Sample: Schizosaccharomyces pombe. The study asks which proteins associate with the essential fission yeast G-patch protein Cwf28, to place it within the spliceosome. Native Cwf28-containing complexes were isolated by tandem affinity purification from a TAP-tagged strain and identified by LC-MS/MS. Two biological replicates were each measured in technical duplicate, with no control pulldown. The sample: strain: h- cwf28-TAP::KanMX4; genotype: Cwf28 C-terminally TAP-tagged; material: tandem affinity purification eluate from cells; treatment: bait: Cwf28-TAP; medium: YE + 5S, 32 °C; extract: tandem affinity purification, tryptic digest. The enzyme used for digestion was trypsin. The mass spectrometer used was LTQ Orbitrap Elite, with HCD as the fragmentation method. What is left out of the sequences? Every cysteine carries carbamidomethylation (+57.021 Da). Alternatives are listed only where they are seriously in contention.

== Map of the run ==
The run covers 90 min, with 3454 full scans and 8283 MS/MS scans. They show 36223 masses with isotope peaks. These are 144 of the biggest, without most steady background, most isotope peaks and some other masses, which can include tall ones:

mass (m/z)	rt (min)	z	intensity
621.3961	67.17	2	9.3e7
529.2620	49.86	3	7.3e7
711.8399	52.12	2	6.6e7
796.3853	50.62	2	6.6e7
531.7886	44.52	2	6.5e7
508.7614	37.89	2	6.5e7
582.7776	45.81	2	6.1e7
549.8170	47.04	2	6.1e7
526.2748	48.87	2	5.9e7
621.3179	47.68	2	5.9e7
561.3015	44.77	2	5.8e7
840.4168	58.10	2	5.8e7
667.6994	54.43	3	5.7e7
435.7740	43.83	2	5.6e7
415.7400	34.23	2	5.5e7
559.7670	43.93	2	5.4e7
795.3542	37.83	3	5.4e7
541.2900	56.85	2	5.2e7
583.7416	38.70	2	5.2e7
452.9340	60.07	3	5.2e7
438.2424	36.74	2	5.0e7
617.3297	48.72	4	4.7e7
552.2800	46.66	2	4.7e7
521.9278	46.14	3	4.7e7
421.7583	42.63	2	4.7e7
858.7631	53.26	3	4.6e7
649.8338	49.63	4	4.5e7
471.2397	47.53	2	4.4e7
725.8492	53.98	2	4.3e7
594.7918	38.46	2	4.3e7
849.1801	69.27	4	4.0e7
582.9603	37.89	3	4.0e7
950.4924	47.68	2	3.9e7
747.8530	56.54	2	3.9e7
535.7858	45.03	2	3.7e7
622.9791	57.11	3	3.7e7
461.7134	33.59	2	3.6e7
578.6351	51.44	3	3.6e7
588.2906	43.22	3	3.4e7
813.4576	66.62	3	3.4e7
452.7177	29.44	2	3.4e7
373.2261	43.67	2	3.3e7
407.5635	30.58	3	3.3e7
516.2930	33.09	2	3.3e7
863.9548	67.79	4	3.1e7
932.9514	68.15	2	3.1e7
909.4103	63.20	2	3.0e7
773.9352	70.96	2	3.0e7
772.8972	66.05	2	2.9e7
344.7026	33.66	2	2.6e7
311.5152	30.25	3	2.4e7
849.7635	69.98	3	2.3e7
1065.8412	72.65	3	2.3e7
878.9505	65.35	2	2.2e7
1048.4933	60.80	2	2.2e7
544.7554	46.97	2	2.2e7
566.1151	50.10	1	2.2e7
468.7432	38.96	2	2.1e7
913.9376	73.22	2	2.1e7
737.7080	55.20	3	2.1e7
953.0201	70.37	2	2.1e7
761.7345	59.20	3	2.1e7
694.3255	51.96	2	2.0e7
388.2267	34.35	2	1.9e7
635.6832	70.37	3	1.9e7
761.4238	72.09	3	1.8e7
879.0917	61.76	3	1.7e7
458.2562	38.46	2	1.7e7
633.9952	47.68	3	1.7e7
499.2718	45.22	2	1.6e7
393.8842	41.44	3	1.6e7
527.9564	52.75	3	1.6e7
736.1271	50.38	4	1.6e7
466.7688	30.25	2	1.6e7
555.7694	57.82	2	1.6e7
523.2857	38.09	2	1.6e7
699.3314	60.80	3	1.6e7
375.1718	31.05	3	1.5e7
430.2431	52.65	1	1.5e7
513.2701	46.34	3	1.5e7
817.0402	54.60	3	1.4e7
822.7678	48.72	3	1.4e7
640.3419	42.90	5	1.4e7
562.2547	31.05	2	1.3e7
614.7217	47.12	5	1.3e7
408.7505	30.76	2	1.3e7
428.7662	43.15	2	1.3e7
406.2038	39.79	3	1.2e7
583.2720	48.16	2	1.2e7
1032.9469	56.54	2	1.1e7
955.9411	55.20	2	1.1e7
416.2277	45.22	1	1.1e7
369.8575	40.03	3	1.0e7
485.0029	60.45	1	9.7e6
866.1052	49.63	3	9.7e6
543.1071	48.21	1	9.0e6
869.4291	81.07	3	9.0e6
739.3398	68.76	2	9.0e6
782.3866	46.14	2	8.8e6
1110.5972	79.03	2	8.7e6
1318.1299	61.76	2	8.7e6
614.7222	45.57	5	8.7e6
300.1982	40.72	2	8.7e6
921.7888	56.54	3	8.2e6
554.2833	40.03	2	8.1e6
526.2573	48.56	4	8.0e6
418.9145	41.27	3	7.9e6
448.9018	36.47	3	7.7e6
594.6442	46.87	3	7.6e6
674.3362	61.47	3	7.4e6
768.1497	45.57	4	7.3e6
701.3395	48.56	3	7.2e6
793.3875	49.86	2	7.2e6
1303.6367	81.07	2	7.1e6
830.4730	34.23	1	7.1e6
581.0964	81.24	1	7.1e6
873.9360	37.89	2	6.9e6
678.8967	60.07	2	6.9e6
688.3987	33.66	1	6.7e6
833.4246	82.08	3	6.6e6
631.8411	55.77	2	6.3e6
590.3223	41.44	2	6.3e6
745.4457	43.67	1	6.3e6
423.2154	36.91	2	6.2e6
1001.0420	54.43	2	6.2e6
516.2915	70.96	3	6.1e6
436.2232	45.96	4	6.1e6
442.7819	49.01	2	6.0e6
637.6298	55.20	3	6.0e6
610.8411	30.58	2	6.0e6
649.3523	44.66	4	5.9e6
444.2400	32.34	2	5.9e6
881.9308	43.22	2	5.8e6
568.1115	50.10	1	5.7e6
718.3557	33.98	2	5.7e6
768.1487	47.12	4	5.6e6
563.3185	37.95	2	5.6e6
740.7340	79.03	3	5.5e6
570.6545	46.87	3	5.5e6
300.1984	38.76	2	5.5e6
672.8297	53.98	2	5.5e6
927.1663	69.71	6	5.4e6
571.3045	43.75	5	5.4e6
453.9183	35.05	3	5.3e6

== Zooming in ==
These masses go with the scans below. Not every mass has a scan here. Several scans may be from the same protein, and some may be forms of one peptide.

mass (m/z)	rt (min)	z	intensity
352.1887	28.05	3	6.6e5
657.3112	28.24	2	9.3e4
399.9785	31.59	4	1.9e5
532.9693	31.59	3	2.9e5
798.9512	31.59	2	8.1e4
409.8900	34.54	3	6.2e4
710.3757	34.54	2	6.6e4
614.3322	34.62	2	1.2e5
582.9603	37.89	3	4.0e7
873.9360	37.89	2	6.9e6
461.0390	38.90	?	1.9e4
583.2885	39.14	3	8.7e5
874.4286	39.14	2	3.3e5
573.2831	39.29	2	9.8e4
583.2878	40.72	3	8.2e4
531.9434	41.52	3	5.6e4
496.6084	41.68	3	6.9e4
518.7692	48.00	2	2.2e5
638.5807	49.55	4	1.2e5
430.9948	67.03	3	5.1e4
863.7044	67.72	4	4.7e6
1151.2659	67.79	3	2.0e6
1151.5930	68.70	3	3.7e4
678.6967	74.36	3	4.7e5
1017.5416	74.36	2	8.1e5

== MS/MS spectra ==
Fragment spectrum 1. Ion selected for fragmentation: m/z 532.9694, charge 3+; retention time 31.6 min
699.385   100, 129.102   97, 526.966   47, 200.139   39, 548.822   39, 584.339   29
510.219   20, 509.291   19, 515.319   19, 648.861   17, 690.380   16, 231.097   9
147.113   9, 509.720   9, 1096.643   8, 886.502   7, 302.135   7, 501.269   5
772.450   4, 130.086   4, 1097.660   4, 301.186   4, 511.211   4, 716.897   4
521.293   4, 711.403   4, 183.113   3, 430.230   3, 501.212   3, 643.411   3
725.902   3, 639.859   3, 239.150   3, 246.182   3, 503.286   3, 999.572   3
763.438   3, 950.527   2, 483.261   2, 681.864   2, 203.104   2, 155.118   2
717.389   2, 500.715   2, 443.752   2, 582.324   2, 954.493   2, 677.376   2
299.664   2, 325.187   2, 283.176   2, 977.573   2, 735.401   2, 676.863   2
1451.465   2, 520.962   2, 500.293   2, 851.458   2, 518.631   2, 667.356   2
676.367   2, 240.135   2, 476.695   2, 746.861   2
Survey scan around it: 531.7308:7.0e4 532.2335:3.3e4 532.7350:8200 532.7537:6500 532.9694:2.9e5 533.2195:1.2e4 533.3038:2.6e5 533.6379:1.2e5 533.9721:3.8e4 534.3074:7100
Marked peaks: y1-H2O 129.102; y1-NH3 130.086; y1 147.113; b2-NH3 183.113; b2 200.139; int(TE-CO) 203.104; int(TE) 231.097; y2 246.182; b3-H2O 283.176; b6++ 299.664; b3 301.186; int(TEA) 302.135; int(PLN) 325.187; b4 430.230; y8++ 443.752; b5-H2O 483.261; y9++ 500.293; b5 501.269; y14+++ 509.291; y5 515.319; parent-H2O+++ 526.966; y10++ 548.822; int(PLNEK) 582.324; y11++ 584.339; y12-H2O++ 639.859; y6 643.411; y12++ 648.861; b13-H2O++ 667.356; b13++ 676.367; b13++ isotope 676.863; y13-H2O++ 690.380; y13++ 699.385; b7 711.403; b14-H2O++ 716.897; b14-NH3++ 717.389; b14++ 725.902; y14++ 763.438; y7 772.450; y8 886.502; b9 954.493; y9 999.572; y10 1096.643
Ranking: {"AKTEAPLNEKPATVK": "99%"}
From: Small ribosomal subunit protein uS19A (rps1501, O94715)

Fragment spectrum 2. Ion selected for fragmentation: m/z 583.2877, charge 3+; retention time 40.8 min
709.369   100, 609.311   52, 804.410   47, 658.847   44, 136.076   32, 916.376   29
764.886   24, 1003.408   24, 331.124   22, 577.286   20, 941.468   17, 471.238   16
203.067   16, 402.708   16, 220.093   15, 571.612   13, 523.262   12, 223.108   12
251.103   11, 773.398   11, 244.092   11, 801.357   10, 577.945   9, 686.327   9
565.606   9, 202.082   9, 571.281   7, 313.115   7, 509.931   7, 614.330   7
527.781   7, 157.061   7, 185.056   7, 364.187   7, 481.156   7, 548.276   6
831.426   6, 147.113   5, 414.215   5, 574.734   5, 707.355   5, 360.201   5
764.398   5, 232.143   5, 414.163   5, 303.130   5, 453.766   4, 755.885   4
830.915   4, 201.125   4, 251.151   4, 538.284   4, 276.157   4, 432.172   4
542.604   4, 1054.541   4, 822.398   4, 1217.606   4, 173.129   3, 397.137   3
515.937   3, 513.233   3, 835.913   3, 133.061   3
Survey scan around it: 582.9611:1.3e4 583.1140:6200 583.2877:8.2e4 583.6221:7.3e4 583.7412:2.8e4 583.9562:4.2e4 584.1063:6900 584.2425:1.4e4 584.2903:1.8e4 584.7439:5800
Marked peaks: imm Y 136.076; y1 147.113; int(TV-CO) 173.129; b2-H2O 185.056; int(TV) 201.125; b2 203.067; int(N[+0.9840]Q) 244.092; int(IH) 251.151; y2 276.157; a3 303.130; b3-H2O 313.115; b3 331.124; int(TVY) 364.187; y8++ 402.708; b4-H2O 414.163; int(YIH) 414.215; b4 432.172; y9++ 471.238; b5-H2O 513.233; y14+++ 515.937; y10++ 527.781; parent-H2O+++ 577.286; y11++ 609.311; y12++ 658.847; y7 707.355; y13++ 709.369; y14-H2O++ 764.398; y14-NH3++ 764.886; y14++ 773.398; y8 804.410; y15-NH3++ 822.398; y15++ 830.915; y9 941.468; y11 1217.606
Ranking: {"SN[+0.9840]QTVYIHPSSSVAEK": "95%", "SNQ[+0.9840]TVYIHPSSSVAEK": "5%"}
From: Pre-mRNA-splicing factor ATP-dependent RNA helicase-like protein cdc28 (cdc28, Q10752)

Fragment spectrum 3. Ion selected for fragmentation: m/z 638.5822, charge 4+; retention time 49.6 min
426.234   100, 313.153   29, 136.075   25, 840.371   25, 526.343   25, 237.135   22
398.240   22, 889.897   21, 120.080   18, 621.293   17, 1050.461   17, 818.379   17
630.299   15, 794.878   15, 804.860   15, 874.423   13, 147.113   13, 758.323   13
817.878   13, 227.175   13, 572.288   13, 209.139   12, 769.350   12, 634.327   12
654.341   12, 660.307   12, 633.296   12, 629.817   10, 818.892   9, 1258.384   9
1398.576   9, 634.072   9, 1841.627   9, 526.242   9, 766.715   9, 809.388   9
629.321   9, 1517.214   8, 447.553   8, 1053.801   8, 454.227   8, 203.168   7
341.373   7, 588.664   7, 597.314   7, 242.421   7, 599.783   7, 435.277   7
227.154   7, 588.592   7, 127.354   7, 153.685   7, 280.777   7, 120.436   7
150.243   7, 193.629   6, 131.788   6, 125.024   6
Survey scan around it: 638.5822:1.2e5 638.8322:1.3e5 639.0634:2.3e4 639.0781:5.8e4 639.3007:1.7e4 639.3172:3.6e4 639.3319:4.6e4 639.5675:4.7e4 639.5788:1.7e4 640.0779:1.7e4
Marked peaks: none made
Ranking: no reliable match

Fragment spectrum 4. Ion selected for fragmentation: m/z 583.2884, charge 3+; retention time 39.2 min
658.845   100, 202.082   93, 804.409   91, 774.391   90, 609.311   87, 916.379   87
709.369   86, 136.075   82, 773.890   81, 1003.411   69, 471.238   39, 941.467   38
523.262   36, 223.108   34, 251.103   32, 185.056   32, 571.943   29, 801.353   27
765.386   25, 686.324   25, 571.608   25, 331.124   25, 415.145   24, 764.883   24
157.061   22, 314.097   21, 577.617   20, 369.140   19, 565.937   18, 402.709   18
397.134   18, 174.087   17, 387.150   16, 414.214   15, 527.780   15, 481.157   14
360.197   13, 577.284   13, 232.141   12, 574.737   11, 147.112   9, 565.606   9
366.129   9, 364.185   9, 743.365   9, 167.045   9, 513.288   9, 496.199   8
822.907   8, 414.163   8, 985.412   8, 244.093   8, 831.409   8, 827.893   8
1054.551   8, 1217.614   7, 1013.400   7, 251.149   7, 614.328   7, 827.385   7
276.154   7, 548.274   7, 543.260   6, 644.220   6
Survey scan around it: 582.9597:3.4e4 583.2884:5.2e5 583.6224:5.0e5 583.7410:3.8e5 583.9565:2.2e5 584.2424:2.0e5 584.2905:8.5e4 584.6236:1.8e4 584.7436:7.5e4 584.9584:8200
Same precursor as scan 2, but 2 min earlier. A modification may sit on another residue here, which would move the fragments between the two sites. Shared peaks include that scan's y8++, y9, y9++, y10++, y11, y11++, y12++ and y13++.
Marked peaks: imm Y 136.075; y1 147.112; a2 174.087; b2-NH3 185.056; b2 202.082; int(NQ[+0.9840]) 244.093; int(IH) 251.149; y2 276.154; b3-NH3 314.097; b3 331.124; int(TVY) 364.185; y8++ 402.709; b4-H2O 414.163; int(YIH) 414.214; b4-NH3 415.145; y9++ 471.238; y10++ 527.780; parent-H2O+++ 577.284; parent-NH3+++ 577.617; y11++ 609.311; y12++ 658.845; y13++ 709.369; y14-H2O++ 764.883; y14-H2O++ isotope 765.386; y14++ 773.890; y14++ isotope 774.391; y8 804.409; y9 941.467; y10 1054.551; y11 1217.614
Ranking: {"SNQ[+0.9840]TVYIHPSSSVAEK": "99%"}
From: Pre-mRNA-splicing factor ATP-dependent RNA helicase-like protein cdc28 (cdc28, Q10752)

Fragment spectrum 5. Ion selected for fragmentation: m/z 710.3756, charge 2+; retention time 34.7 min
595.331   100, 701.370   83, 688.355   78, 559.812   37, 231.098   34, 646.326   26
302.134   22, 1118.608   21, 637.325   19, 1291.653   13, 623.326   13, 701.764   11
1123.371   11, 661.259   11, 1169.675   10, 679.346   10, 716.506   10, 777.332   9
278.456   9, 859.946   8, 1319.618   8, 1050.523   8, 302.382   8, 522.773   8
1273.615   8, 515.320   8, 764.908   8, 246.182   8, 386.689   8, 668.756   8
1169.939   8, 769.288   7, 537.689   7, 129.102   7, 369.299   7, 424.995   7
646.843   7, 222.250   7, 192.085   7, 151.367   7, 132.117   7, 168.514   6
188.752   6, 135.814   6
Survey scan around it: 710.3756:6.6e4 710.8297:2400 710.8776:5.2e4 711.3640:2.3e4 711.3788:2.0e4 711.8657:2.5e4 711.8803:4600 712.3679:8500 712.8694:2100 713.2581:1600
Compared with scan 1, this peptide measures about 177.15 Da lighter. The peaks in common include that scan's y2 and y5. Shifted by that mass, divided by the ion's charge: scan 1's b9 to 777.332 (b7 here), b14++ to 637.325 (b12++ here).
Marked peaks: y1-H2O 129.102; b2 231.098; y2 246.182; b3 302.134; y5 515.320; y10++ 559.812; y11++ 595.331; b12++ 637.325; parent-H2O++ 701.370; b7 777.332; y10 1118.608
Ranking: {"TEAPLNEKPATVK and a sodium ion in place of a proton (+21.982 Da), position not fixed by the fragments": "90%"}
From: Small ribosomal subunit protein uS19A (rps1501, O94715)

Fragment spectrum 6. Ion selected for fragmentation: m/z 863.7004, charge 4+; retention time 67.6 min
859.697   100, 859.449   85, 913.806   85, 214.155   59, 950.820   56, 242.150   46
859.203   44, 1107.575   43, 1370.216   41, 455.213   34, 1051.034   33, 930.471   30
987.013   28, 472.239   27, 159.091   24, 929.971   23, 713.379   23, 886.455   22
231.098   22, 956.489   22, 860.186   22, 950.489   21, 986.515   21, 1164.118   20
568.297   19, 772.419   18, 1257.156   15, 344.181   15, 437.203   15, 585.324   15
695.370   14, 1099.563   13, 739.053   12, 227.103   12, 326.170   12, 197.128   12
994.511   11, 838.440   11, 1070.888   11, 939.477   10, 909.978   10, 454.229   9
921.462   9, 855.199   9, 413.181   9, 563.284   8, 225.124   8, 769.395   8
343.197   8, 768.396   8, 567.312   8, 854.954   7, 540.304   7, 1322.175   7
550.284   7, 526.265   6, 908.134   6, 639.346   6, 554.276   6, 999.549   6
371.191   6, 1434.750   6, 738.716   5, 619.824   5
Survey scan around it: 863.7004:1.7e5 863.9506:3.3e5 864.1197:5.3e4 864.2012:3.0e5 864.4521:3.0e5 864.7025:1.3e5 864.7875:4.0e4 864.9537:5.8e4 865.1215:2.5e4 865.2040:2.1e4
Marked peaks: imm W 159.091; a2 214.155; b2-NH3 225.124; int(PE) 227.103; int(TE) 231.098; b2 242.150; b3-NH3 326.170; b3 343.197; int(ITE) 344.181; int(EIQ) 371.191; int(PEW) 413.181; b4-H2O 454.229; b4-NH3 455.213; b4 472.239; int(PEWL) 526.265; y9++ 550.284; b5-H2O 567.312; b5-NH3 568.297; b5 585.324; int(PEWLL) 639.346; b6-H2O 695.370; b6 713.379; y18+++ 738.716; y18+++ isotope 739.053; int(PEWLLE) 768.396; y12++ 769.395; y20+++ 838.440; parent-H2O++++ 859.203; parent-NH3++++ 859.449; parent-NH3++++ isotope 859.697; y14++ 886.455; y22+++ 913.806; b8-H2O 921.462; y15++ 929.971; y15++ isotope 930.471; b8 939.477; y23+++ 956.489; y16++ 986.515; y16++ isotope 987.013; y17++ 1051.034; y26+++ 1070.888; y9 1099.563; y18++ 1107.575; y19++ 1164.118; y20++ 1257.156; y22++ 1370.216
Ranking: {"QITEIQPEWLLEISPHYFKPENIEELQK": "99%"}
From: Pre-mRNA-splicing factor ATP-dependent RNA helicase-like protein cdc28 (cdc28, Q10752)

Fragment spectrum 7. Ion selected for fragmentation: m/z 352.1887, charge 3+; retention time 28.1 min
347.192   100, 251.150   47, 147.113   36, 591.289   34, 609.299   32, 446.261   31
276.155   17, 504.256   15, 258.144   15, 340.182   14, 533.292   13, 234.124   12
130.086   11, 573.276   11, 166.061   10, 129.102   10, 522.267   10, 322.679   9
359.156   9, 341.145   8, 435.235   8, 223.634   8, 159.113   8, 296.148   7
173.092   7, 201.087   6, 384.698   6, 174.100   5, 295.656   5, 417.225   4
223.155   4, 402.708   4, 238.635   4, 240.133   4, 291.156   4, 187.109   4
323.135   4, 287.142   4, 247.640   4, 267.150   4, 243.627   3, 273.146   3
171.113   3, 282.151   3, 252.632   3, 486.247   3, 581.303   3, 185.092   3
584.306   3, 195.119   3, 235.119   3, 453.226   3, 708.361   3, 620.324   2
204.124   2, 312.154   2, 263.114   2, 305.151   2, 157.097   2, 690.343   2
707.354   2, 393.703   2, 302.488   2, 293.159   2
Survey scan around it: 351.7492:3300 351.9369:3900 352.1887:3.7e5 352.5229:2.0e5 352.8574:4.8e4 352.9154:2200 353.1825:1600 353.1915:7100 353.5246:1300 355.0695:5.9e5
Relative to scan 2, this peptide measures about 693.30 Da lighter. The peaks in common include that scan's y1, y2, y7 and y8++.
Marked peaks: y1-H2O 129.102; y1-NH3 130.086; y1 147.113; int(PS-CO) 157.097; int(SV-CO) 159.113; int(VA) 171.113; int(AE-CO) 173.092; y3++ 174.100; int(PS) 185.092; int(SV) 187.109; int(AE) 201.087; a2 223.155; y4++ 223.634; int(HP) 235.119; b2 251.150; b5-H2O++ 252.632; y2-H2O 258.144; y5++ 267.150; y2 276.155; b6-H2O++ 296.148; b6++ 305.151; y3 347.192; int(PSSS) 359.156; y8-H2O++ 393.703; y8++ 402.708; b4-H2O 417.225; b4 435.235; y4 446.261; b5-H2O 504.256; b5 522.267; y5 533.292; a6 581.303; b6-H2O 591.289; b6 609.299; y6 620.324; y7 707.354; b7 708.361
Ranking: {"IHPSSSVAEK": "99%"}
From: Pre-mRNA-splicing factor ATP-dependent RNA helicase-like protein cdc28 (cdc28, Q10752)

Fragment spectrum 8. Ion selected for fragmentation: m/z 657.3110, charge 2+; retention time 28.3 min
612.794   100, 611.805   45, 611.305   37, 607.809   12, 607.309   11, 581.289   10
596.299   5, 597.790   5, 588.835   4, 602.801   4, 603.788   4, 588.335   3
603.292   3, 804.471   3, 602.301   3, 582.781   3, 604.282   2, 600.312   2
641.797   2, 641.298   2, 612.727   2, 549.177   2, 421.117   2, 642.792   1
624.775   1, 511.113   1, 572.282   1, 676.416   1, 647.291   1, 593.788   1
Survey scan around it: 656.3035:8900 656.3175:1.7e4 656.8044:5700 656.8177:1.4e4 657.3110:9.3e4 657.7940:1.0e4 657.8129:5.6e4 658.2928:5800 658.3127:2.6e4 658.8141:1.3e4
Marked peaks: none made
Ranking: no confident match

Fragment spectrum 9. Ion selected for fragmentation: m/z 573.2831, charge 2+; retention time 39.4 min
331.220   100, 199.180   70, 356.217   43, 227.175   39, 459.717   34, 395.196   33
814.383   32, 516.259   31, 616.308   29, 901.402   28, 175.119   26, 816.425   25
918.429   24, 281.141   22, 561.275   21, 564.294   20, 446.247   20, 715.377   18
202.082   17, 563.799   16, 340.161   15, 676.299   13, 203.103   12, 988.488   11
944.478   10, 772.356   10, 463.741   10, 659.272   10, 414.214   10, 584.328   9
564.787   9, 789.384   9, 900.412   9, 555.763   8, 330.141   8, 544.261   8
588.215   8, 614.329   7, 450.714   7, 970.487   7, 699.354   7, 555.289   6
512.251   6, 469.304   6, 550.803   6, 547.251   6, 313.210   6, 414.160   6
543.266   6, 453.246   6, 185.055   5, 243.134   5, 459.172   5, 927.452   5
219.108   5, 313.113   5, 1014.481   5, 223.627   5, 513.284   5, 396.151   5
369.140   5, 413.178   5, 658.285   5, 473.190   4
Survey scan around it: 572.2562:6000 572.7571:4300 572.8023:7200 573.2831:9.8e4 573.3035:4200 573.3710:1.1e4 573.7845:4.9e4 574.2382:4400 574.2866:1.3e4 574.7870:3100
Marked peaks: b2-NH3 185.055; b2 202.082; y2 203.103; b3-NH3 313.113; b3 330.141; y3 340.161; b4-H2O 413.178; b4-NH3 414.160; int(YIH) 414.214; y4 453.246; y8-H2O++ 463.741; b5-H2O 512.251; int(VYIH) 513.284; y5 616.308; b6-NH3 676.299; y6 715.377; b7-NH3 789.384; y7 816.425; y8-NH3 927.452; y8 944.478
Ranking: {"SNQTVYIHPS": "99%"}
From: Pre-mRNA-splicing factor ATP-dependent RNA helicase-like protein cdc28 (cdc28, Q10752)

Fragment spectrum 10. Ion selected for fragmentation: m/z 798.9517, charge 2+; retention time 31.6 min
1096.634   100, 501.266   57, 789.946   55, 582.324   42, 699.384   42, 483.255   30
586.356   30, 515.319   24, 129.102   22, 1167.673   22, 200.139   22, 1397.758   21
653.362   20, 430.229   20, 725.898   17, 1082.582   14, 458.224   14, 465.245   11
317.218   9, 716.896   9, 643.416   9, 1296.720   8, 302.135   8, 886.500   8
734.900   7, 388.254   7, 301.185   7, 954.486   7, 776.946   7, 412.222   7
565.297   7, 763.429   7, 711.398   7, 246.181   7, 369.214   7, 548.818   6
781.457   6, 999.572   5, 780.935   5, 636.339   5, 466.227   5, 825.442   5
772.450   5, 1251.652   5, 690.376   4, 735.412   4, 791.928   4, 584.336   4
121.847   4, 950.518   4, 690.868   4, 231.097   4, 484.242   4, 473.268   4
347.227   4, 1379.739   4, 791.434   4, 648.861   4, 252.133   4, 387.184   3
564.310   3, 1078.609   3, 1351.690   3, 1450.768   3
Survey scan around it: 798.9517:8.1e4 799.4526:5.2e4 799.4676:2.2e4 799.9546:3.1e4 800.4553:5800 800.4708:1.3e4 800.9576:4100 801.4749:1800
The same neutral mass as scan 1, in a different charge state and at about the same time. The peaks in common include scan 1's y8, y9, y10, y10++, y11++, y12++, y13++ and y14++.
Marked peaks: y1-H2O 129.102; b2 200.139; int(TE) 231.097; y2 246.181; b3 301.185; int(TEA) 302.135; y3 347.227; int(PATV) 369.214; b4-H2O 412.222; b4 430.229; a5 473.268; b5-H2O 483.255; b5-NH3 484.242; b5 501.266; y5 515.319; y10++ 548.818; int(PLNEK) 582.324; y11++ 584.336; y6 643.416; y12++ 648.861; y13-H2O++ 690.376; y13-NH3++ 690.868; y13++ 699.384; b7 711.398; b14-H2O++ 716.896; b14++ 725.898; y14++ 763.429; y7 772.450; parent-H2O++ 789.946; b8 825.442; y8 886.500; b9 954.486; y9 999.572; y10-H2O 1078.609; b10 1082.582; y10 1096.634; y11 1167.673; y12 1296.720; y13-H2O 1379.739; y13 1397.758; b14 1450.768
Ranking: {"AKTEAPLNEKPATVK": "99%"}
From: Small ribosomal subunit protein uS19A (rps1501, O94715)

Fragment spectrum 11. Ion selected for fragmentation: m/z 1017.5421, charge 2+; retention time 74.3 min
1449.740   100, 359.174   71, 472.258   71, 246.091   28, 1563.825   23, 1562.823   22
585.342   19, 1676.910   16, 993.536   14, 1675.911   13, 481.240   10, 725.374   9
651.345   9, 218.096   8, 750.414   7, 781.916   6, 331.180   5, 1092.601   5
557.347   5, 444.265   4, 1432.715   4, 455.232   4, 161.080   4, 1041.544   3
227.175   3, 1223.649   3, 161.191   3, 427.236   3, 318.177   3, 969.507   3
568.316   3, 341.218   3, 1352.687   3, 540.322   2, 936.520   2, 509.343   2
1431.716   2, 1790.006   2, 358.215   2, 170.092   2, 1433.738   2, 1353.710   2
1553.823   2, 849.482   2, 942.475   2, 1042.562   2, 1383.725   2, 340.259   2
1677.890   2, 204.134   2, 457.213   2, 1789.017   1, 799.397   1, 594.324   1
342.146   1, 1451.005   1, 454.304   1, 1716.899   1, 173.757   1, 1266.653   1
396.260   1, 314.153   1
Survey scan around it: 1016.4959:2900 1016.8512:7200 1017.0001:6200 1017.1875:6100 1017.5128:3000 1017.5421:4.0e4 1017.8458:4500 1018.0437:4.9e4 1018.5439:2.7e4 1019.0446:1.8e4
Marked peaks: y2 204.134; a2 218.096; int(II) 227.175; b2 246.091; y3 318.177; a3 331.180; int(IIL) 340.259; b3-NH3 342.146; int(MII) 358.215; b3 359.174; a4 444.265; b4-NH3 455.232; int(PEMV) 457.213; b4 472.258; y4 481.240; a5 557.347; b5-NH3 568.316; b5 585.342; y5 594.324; y6 651.345; y14++ 725.374; y7 750.414; y15++ 781.916; y8 849.482; y9 936.520; b8 942.475; y10 993.536; b9 1041.544; y11 1092.601; y12 1223.649; b12-H2O 1266.653; y13 1352.687; b13 1383.725; y14-H2O 1431.716; y14-NH3 1432.715; y14 1449.740; y15 1562.823; y15 isotope 1563.825; y16 1675.911; y16 isotope 1676.910; b16 1716.899
Ranking: {"NMIILPEMVGSVVGIYNGK": "99%"}
From: Small ribosomal subunit protein uS19A (rps1501, O94715) (or a close relative)

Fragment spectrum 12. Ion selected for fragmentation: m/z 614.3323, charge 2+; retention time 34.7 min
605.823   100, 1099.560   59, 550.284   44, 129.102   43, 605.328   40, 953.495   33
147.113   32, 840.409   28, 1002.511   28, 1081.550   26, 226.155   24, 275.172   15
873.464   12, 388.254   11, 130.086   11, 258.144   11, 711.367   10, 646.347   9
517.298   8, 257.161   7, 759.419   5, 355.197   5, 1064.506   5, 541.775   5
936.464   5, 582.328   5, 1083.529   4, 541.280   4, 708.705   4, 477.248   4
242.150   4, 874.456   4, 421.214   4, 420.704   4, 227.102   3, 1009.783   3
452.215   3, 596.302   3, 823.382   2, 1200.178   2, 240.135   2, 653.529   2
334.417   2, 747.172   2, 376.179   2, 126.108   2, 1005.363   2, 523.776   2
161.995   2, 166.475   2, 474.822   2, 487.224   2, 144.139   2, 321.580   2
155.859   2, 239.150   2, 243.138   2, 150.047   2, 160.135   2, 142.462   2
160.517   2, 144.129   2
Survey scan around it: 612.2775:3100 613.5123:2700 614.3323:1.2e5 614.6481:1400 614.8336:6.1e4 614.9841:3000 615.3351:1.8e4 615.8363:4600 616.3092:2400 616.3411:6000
Marked peaks: y1-H2O 129.102; y1-NH3 130.086; y1 147.113; b2 226.155; int(PE) 227.102; int(LQ) 242.150; y2-H2O 257.161; y2-NH3 258.144; y2 275.172; b3 355.197; y3 388.254; b7++ 420.704; b4-NH3 452.215; b8++ 477.248; y4 517.298; b9++ 541.280; y9-NH3++ 541.775; y9++ 550.284; b5 582.328; parent-H2O++ 605.328; parent-NH3++ 605.823; y5 646.347; b6 711.367; y6 759.419; b7-NH3 823.382; b7 840.409; y7 873.464; b8-NH3 936.464; b8 953.495; y8 1002.511; b9 1081.550; y9 1099.560
Ranking: {"KPENIEELQK": "99%"}
From: Pre-mRNA-splicing factor ATP-dependent RNA helicase-like protein cdc28 (cdc28, Q10752)

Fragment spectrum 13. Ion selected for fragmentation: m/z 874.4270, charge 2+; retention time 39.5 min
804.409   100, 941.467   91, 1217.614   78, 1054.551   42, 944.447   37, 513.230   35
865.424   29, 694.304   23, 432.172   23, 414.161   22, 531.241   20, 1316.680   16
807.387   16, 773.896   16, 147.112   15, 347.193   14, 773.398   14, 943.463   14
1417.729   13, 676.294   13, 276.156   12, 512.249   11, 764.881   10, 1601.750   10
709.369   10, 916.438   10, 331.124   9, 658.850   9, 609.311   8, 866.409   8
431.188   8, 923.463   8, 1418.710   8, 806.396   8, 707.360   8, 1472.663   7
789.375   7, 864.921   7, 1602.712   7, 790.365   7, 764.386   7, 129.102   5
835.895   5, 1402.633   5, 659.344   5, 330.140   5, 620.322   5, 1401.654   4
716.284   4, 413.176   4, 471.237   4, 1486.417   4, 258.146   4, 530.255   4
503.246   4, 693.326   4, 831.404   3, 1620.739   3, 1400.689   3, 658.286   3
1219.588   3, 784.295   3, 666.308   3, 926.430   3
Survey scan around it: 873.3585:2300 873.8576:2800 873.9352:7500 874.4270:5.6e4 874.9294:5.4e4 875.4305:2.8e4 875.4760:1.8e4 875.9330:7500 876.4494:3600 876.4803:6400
The same neutral mass as scan 2, at another charge. Recurring here: that scan's y8, y9, y9++, y11, y11++, y12++, y13++ and y14++.
Marked peaks: y1-H2O 129.102; y1 147.112; y2-H2O 258.146; y2 276.156; b3 331.124; y3 347.193; b4-H2O 414.161; b4 432.172; y9++ 471.237; a5 503.246; b9-H2O++ 512.249; b5-H2O 513.230; b5 531.241; y11++ 609.311; y6 620.322; y12++ 658.850; a6 666.308; b6-H2O 676.294; b6 694.304; y7 707.360; y13++ 709.369; y14-H2O++ 764.386; y14-NH3++ 764.881; y14++ 773.398; y14++ isotope 773.896; b7-H2O 789.375; b7-NH3 790.365; y8 804.409; b7 807.387; parent-H2O++ 865.424; y9-H2O 923.463; b8-H2O 926.430; y9 941.467; b8 944.447; y10 1054.551; y11 1217.614; y12 1316.680; b13 1401.654; y13 1417.729; b15 1601.750
Ranking: {"SN[+0.9840]QTVYIHPSSSVAEK": "80%", "SNQ[+0.9840]TVYIHPSSSVAEK": "15%"}
From: Pre-mRNA-splicing factor ATP-dependent RNA helicase-like protein cdc28 (cdc28, Q10752)

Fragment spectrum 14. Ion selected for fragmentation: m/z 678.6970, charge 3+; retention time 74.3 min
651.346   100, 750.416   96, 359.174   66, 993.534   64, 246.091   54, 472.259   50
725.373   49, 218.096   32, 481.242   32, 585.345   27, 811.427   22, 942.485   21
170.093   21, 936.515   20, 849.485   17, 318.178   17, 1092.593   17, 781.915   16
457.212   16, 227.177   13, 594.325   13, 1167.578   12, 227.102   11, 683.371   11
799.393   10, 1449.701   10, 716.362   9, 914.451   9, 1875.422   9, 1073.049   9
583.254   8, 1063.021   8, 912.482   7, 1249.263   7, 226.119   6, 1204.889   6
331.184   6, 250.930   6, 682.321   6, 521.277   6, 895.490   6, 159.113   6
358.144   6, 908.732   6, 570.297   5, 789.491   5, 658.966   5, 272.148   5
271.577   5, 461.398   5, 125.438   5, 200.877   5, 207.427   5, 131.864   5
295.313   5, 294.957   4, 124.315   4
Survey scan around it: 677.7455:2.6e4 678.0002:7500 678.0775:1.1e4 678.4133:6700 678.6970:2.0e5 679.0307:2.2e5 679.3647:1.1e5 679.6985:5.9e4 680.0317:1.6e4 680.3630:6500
The same neutral mass as scan 11, in a different charge state and at about the same time. Shared peaks include that scan's y6, y7, y8, y9, y10, y11, y14++ and y15++.
Marked peaks: a2 218.096; int(PE) 227.102; int(II) 227.177; b2 246.091; y3 318.178; a3 331.184; int(PEM) 358.144; b3 359.174; int(PEMV) 457.212; b4 472.259; y4 481.242; b5 585.345; y5 594.325; y6 651.346; y14-H2O++ 716.362; y14++ 725.373; y7 750.416; y15++ 781.915; y8 849.485; y9 936.515; b8 942.485; y10 993.534; y11 1092.593; b11-H2O 1167.578
Ranking: {"NMIILPEMVGSVVGIYNGK": "99%"}
From: Small ribosomal subunit protein uS19A (rps1501, O94715) (or a close relative)

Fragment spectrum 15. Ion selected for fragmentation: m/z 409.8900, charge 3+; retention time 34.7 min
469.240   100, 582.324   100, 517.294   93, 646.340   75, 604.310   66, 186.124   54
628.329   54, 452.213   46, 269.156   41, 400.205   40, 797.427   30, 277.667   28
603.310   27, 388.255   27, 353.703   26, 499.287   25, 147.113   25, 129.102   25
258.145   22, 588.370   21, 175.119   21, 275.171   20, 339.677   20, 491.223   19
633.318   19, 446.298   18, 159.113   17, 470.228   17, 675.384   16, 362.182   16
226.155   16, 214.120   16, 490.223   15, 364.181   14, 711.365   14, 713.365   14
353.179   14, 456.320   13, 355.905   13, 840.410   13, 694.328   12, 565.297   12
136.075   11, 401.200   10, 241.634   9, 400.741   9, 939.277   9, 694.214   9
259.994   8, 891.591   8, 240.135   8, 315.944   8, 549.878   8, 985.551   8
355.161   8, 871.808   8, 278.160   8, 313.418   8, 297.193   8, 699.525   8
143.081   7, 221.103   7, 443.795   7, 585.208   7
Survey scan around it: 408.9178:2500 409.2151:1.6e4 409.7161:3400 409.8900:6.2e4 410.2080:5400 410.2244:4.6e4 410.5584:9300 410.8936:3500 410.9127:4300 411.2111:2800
Same neutral mass as scan 12, at another charge and at about the same time. The peaks in common include that scan's b5, b6, b7, y1, y2, y3, y4 and y5.
Marked peaks: y1-H2O 129.102; y1 147.113; b2 226.155; y2-NH3 258.145; y2 275.171; y3 388.255; b4-NH3 452.213; b4 469.240; y4-H2O 499.287; y4 517.294; b5-NH3 565.297; b5 582.324; y5-H2O 628.329; y5 646.340; b6 711.365; b7 840.410
Ranking: {"KPENIEELQK": "99%"}
From: Pre-mRNA-splicing factor ATP-dependent RNA helicase-like protein cdc28 (cdc28, Q10752)

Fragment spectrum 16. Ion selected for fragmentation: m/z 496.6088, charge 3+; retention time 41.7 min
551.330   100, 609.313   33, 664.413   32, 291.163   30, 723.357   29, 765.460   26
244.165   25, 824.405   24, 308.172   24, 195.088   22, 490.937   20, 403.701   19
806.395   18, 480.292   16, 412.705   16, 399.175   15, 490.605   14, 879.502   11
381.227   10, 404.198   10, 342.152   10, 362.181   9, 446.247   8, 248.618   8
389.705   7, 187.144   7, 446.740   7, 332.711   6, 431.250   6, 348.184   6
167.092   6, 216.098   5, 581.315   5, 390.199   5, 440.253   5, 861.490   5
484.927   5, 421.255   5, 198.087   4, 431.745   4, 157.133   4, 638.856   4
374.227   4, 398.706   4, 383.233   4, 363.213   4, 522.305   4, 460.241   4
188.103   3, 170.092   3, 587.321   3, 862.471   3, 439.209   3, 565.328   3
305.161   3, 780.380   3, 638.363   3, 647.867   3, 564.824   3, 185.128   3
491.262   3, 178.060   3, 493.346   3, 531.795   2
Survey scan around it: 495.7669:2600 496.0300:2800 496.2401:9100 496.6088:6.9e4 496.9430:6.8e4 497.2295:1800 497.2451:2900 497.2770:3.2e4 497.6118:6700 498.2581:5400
Marked peaks: int(IA-CO) 157.133; a2 167.092; int(IA) 185.128; int(NT-CO) 188.103; b2 195.088; int(NT-H2O) 198.087; int(NT) 216.098; y2 244.165; b5++ 248.618; b6++ 305.161; int(AVH) 308.172; y6++ 332.711; b3 342.152; b7++ 362.181; y3-H2O 363.213; y7-H2O++ 374.227; y3 381.227; y7++ 383.233; b4 399.175; b8-H2O++ 403.701; b8-NH3++ 404.198; b8++ 412.705; int(IAVH) 421.255; y8-H2O++ 431.250; y8-NH3++ 431.745; int(HFGP) 439.209; y8++ 440.253; b9-H2O++ 460.241; y4 480.292; parent-H2O+++ 490.605; parent-NH3+++ 490.937; y5 551.330; y11-H2O++ 564.824; y11-NH3++ 565.328; a6 581.315; b6 609.313; y12-H2O++ 638.363; y12-NH3++ 638.856; y6 664.413; b7 723.357; y7 765.460; b8-H2O 806.395; b8 824.405; y8-H2O 861.490; y8-NH3 862.471; y8 879.502
Ranking: {"GHFGPINTIAVHPK": "99%"}
From: Eukaryotic translation initiation factor 3 subunit I (sum1, P79083)

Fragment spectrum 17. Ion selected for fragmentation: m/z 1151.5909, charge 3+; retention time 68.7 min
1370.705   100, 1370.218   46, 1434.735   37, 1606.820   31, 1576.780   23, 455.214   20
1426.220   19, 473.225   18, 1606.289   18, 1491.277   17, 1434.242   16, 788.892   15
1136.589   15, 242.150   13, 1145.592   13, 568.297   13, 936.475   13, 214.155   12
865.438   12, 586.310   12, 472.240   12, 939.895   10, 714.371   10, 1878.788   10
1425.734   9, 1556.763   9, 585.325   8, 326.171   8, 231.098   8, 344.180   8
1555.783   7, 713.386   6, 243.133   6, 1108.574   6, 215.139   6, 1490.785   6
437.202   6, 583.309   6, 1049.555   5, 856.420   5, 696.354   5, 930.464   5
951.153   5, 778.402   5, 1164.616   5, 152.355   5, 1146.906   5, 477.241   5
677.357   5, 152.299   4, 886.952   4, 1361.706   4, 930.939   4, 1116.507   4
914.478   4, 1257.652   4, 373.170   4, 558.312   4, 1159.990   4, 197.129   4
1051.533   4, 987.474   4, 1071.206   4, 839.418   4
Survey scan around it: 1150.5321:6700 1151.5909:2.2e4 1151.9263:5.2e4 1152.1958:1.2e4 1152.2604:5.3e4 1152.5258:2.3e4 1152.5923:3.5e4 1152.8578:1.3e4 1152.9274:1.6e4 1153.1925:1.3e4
Marked peaks: int(IT-H2O) 197.129; a2 214.155; int(IT) 215.139; int(TE) 231.098; b2 242.150; int(EI) 243.133; b3-NH3 326.171; int(ITE) 344.180; b4-NH3 455.214; b4 472.240; b5-NH3 568.297; b5 585.325; b6-NH3 696.354; b6 713.386; y14++ 886.952; y15++ 930.464; y17++ 1051.533; parent-H2O+++ 1145.592; y19++ 1164.616; y20++ 1257.652; y22-H2O++ 1361.706; y22++ 1370.705; y23-H2O++ 1425.734; y23-NH3++ 1426.220; y23++ 1434.735; y24++ 1491.277; y25++ 1555.783
Ranking: {"QITEIQPEWLLEISPHYFKPENIEELQ[+0.9840]K": "15%", "QITEIQPEWLLEISPHYFKPEN[+0.9840]IEELQK": "10%"}
From: Pre-mRNA-splicing factor ATP-dependent RNA helicase-like protein cdc28 (cdc28, Q10752), if the peptide is right

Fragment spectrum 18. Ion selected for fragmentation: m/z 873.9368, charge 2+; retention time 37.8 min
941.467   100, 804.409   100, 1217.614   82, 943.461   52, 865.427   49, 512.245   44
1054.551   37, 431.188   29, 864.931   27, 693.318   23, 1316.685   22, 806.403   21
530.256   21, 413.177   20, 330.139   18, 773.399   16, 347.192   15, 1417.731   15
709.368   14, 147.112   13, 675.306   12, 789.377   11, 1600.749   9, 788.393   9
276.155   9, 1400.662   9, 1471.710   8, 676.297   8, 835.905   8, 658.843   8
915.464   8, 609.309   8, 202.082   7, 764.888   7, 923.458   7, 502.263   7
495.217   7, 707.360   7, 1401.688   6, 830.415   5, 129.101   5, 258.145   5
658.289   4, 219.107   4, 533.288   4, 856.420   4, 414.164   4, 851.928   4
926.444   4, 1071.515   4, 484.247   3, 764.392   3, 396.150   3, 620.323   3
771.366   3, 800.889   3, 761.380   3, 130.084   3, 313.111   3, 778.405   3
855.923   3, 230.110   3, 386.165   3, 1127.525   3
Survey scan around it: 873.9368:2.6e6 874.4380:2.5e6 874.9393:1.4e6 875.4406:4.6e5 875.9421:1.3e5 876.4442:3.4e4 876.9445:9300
Relative to scan 2, the neutral mass is about 0.98 Da lighter. The peaks in common include scan 2's y7, y8, y9, y11, y11++, y12++, y13++ and y14++. Shifted by that mass, divided by the ion's charge: scan 2's b2 to 202.082, b3 to 330.139, b4 to 431.188, y15++ to 830.415.
Marked peaks: y1-H2O 129.101; y1-NH3 130.084; y1 147.112; b2 202.082; y2-H2O 258.145; y2 276.155; b3-NH3 313.111; b3 330.139; y3 347.192; b4-H2O 413.177; b4-NH3 414.164; b4 431.188; a5 502.263; b5-H2O 512.245; b5 530.256; y5 533.288; y11++ 609.309; y6 620.323; y12++ 658.843; b6-H2O 675.306; b6-NH3 676.297; b6 693.318; y7 707.360; y13++ 709.368; y14-H2O++ 764.392; y14-NH3++ 764.888; y14++ 773.399; a7 778.405; b7-H2O 788.393; b7-NH3 789.377; b15++ 800.889; y8 804.409; b7 806.403; y15++ 830.415; parent-H2O++ 864.931; parent-NH3++ 865.427; a8 915.464; y9-H2O 923.458; b8-NH3 926.444; y9 941.467; b8 943.461; y10 1054.551; y11 1217.614; y12 1316.685; y13 1417.731; b14 1471.710; b15 1600.749
Ranking: {"SNQTVYIHPSSSVAEK": "99%"}
From: Pre-mRNA-splicing factor ATP-dependent RNA helicase-like protein cdc28 (cdc28, Q10752)

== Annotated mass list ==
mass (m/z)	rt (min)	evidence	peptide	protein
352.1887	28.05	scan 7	IHPSSSVAEK	cdc28
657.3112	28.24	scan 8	unknown	-
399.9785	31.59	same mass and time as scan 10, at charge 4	AKTEAPLNEKPATVK	rps1501
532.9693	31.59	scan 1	AKTEAPLNEKPATVK	rps1501
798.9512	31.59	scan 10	AKTEAPLNEKPATVK	rps1501
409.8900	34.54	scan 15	KPENIEELQK	cdc28
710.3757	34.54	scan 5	TEAPLNEKPATVK plus a sodium ion in place of a proton (+21.982 Da), site not determined	rps1501
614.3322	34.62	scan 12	KPENIEELQK	cdc28
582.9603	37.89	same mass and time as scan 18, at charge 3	SNQTVYIHPSSSVAEK	cdc28
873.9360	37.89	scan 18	SNQTVYIHPSSSVAEK	cdc28
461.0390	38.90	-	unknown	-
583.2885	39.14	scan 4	SNQ[+0.9840]TVYIHPSSSVAEK	cdc28
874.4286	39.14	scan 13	SN[+0.9840]QTVYIHPSSSVAEK (site uncertain)	cdc28
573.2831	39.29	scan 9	SNQTVYIHPS	cdc28
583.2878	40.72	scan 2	SN[+0.9840]QTVYIHPSSSVAEK (site uncertain)	cdc28
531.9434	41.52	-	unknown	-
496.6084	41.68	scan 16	GHFGPINTIAVHPK	sum1
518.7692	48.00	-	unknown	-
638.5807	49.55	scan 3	unknown	-
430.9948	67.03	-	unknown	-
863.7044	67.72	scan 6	QITEIQPEWLLEISPHYFKPENIEELQK	cdc28
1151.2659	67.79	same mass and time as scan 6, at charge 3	QITEIQPEWLLEISPHYFKPENIEELQK	cdc28
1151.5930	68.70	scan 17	QITEIQPEWLLEISPHYFKPENIEELQ[+0.9840]K (only a guess)	cdc28, if the peptide is right
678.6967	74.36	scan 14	NMIILPEMVGSVVGIYNGK	rps1501 (or a close relative)
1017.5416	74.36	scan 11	NMIILPEMVGSVVGIYNGK	rps1501 (or a close relative)

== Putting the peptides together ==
- Scans 1, 5, 10, 11 and 14: 3 peptides of Small ribosomal subunit protein uS19A (rps1501, O94715). These scans cover residues 71-85 and 90-108 of its 153 residues. 1 of the peptides could also come from a close relative.
- Scans 2, 4, 6, 7, 9, 12, 13, 15 and 18: 5 peptides of Pre-mRNA-splicing factor ATP-dependent RNA helicase-like protein cdc28 (cdc28, Q10752). These scans cover residues 986-1001 and 1021-1048 of its 1055 residues. Scan 17 may belong here too.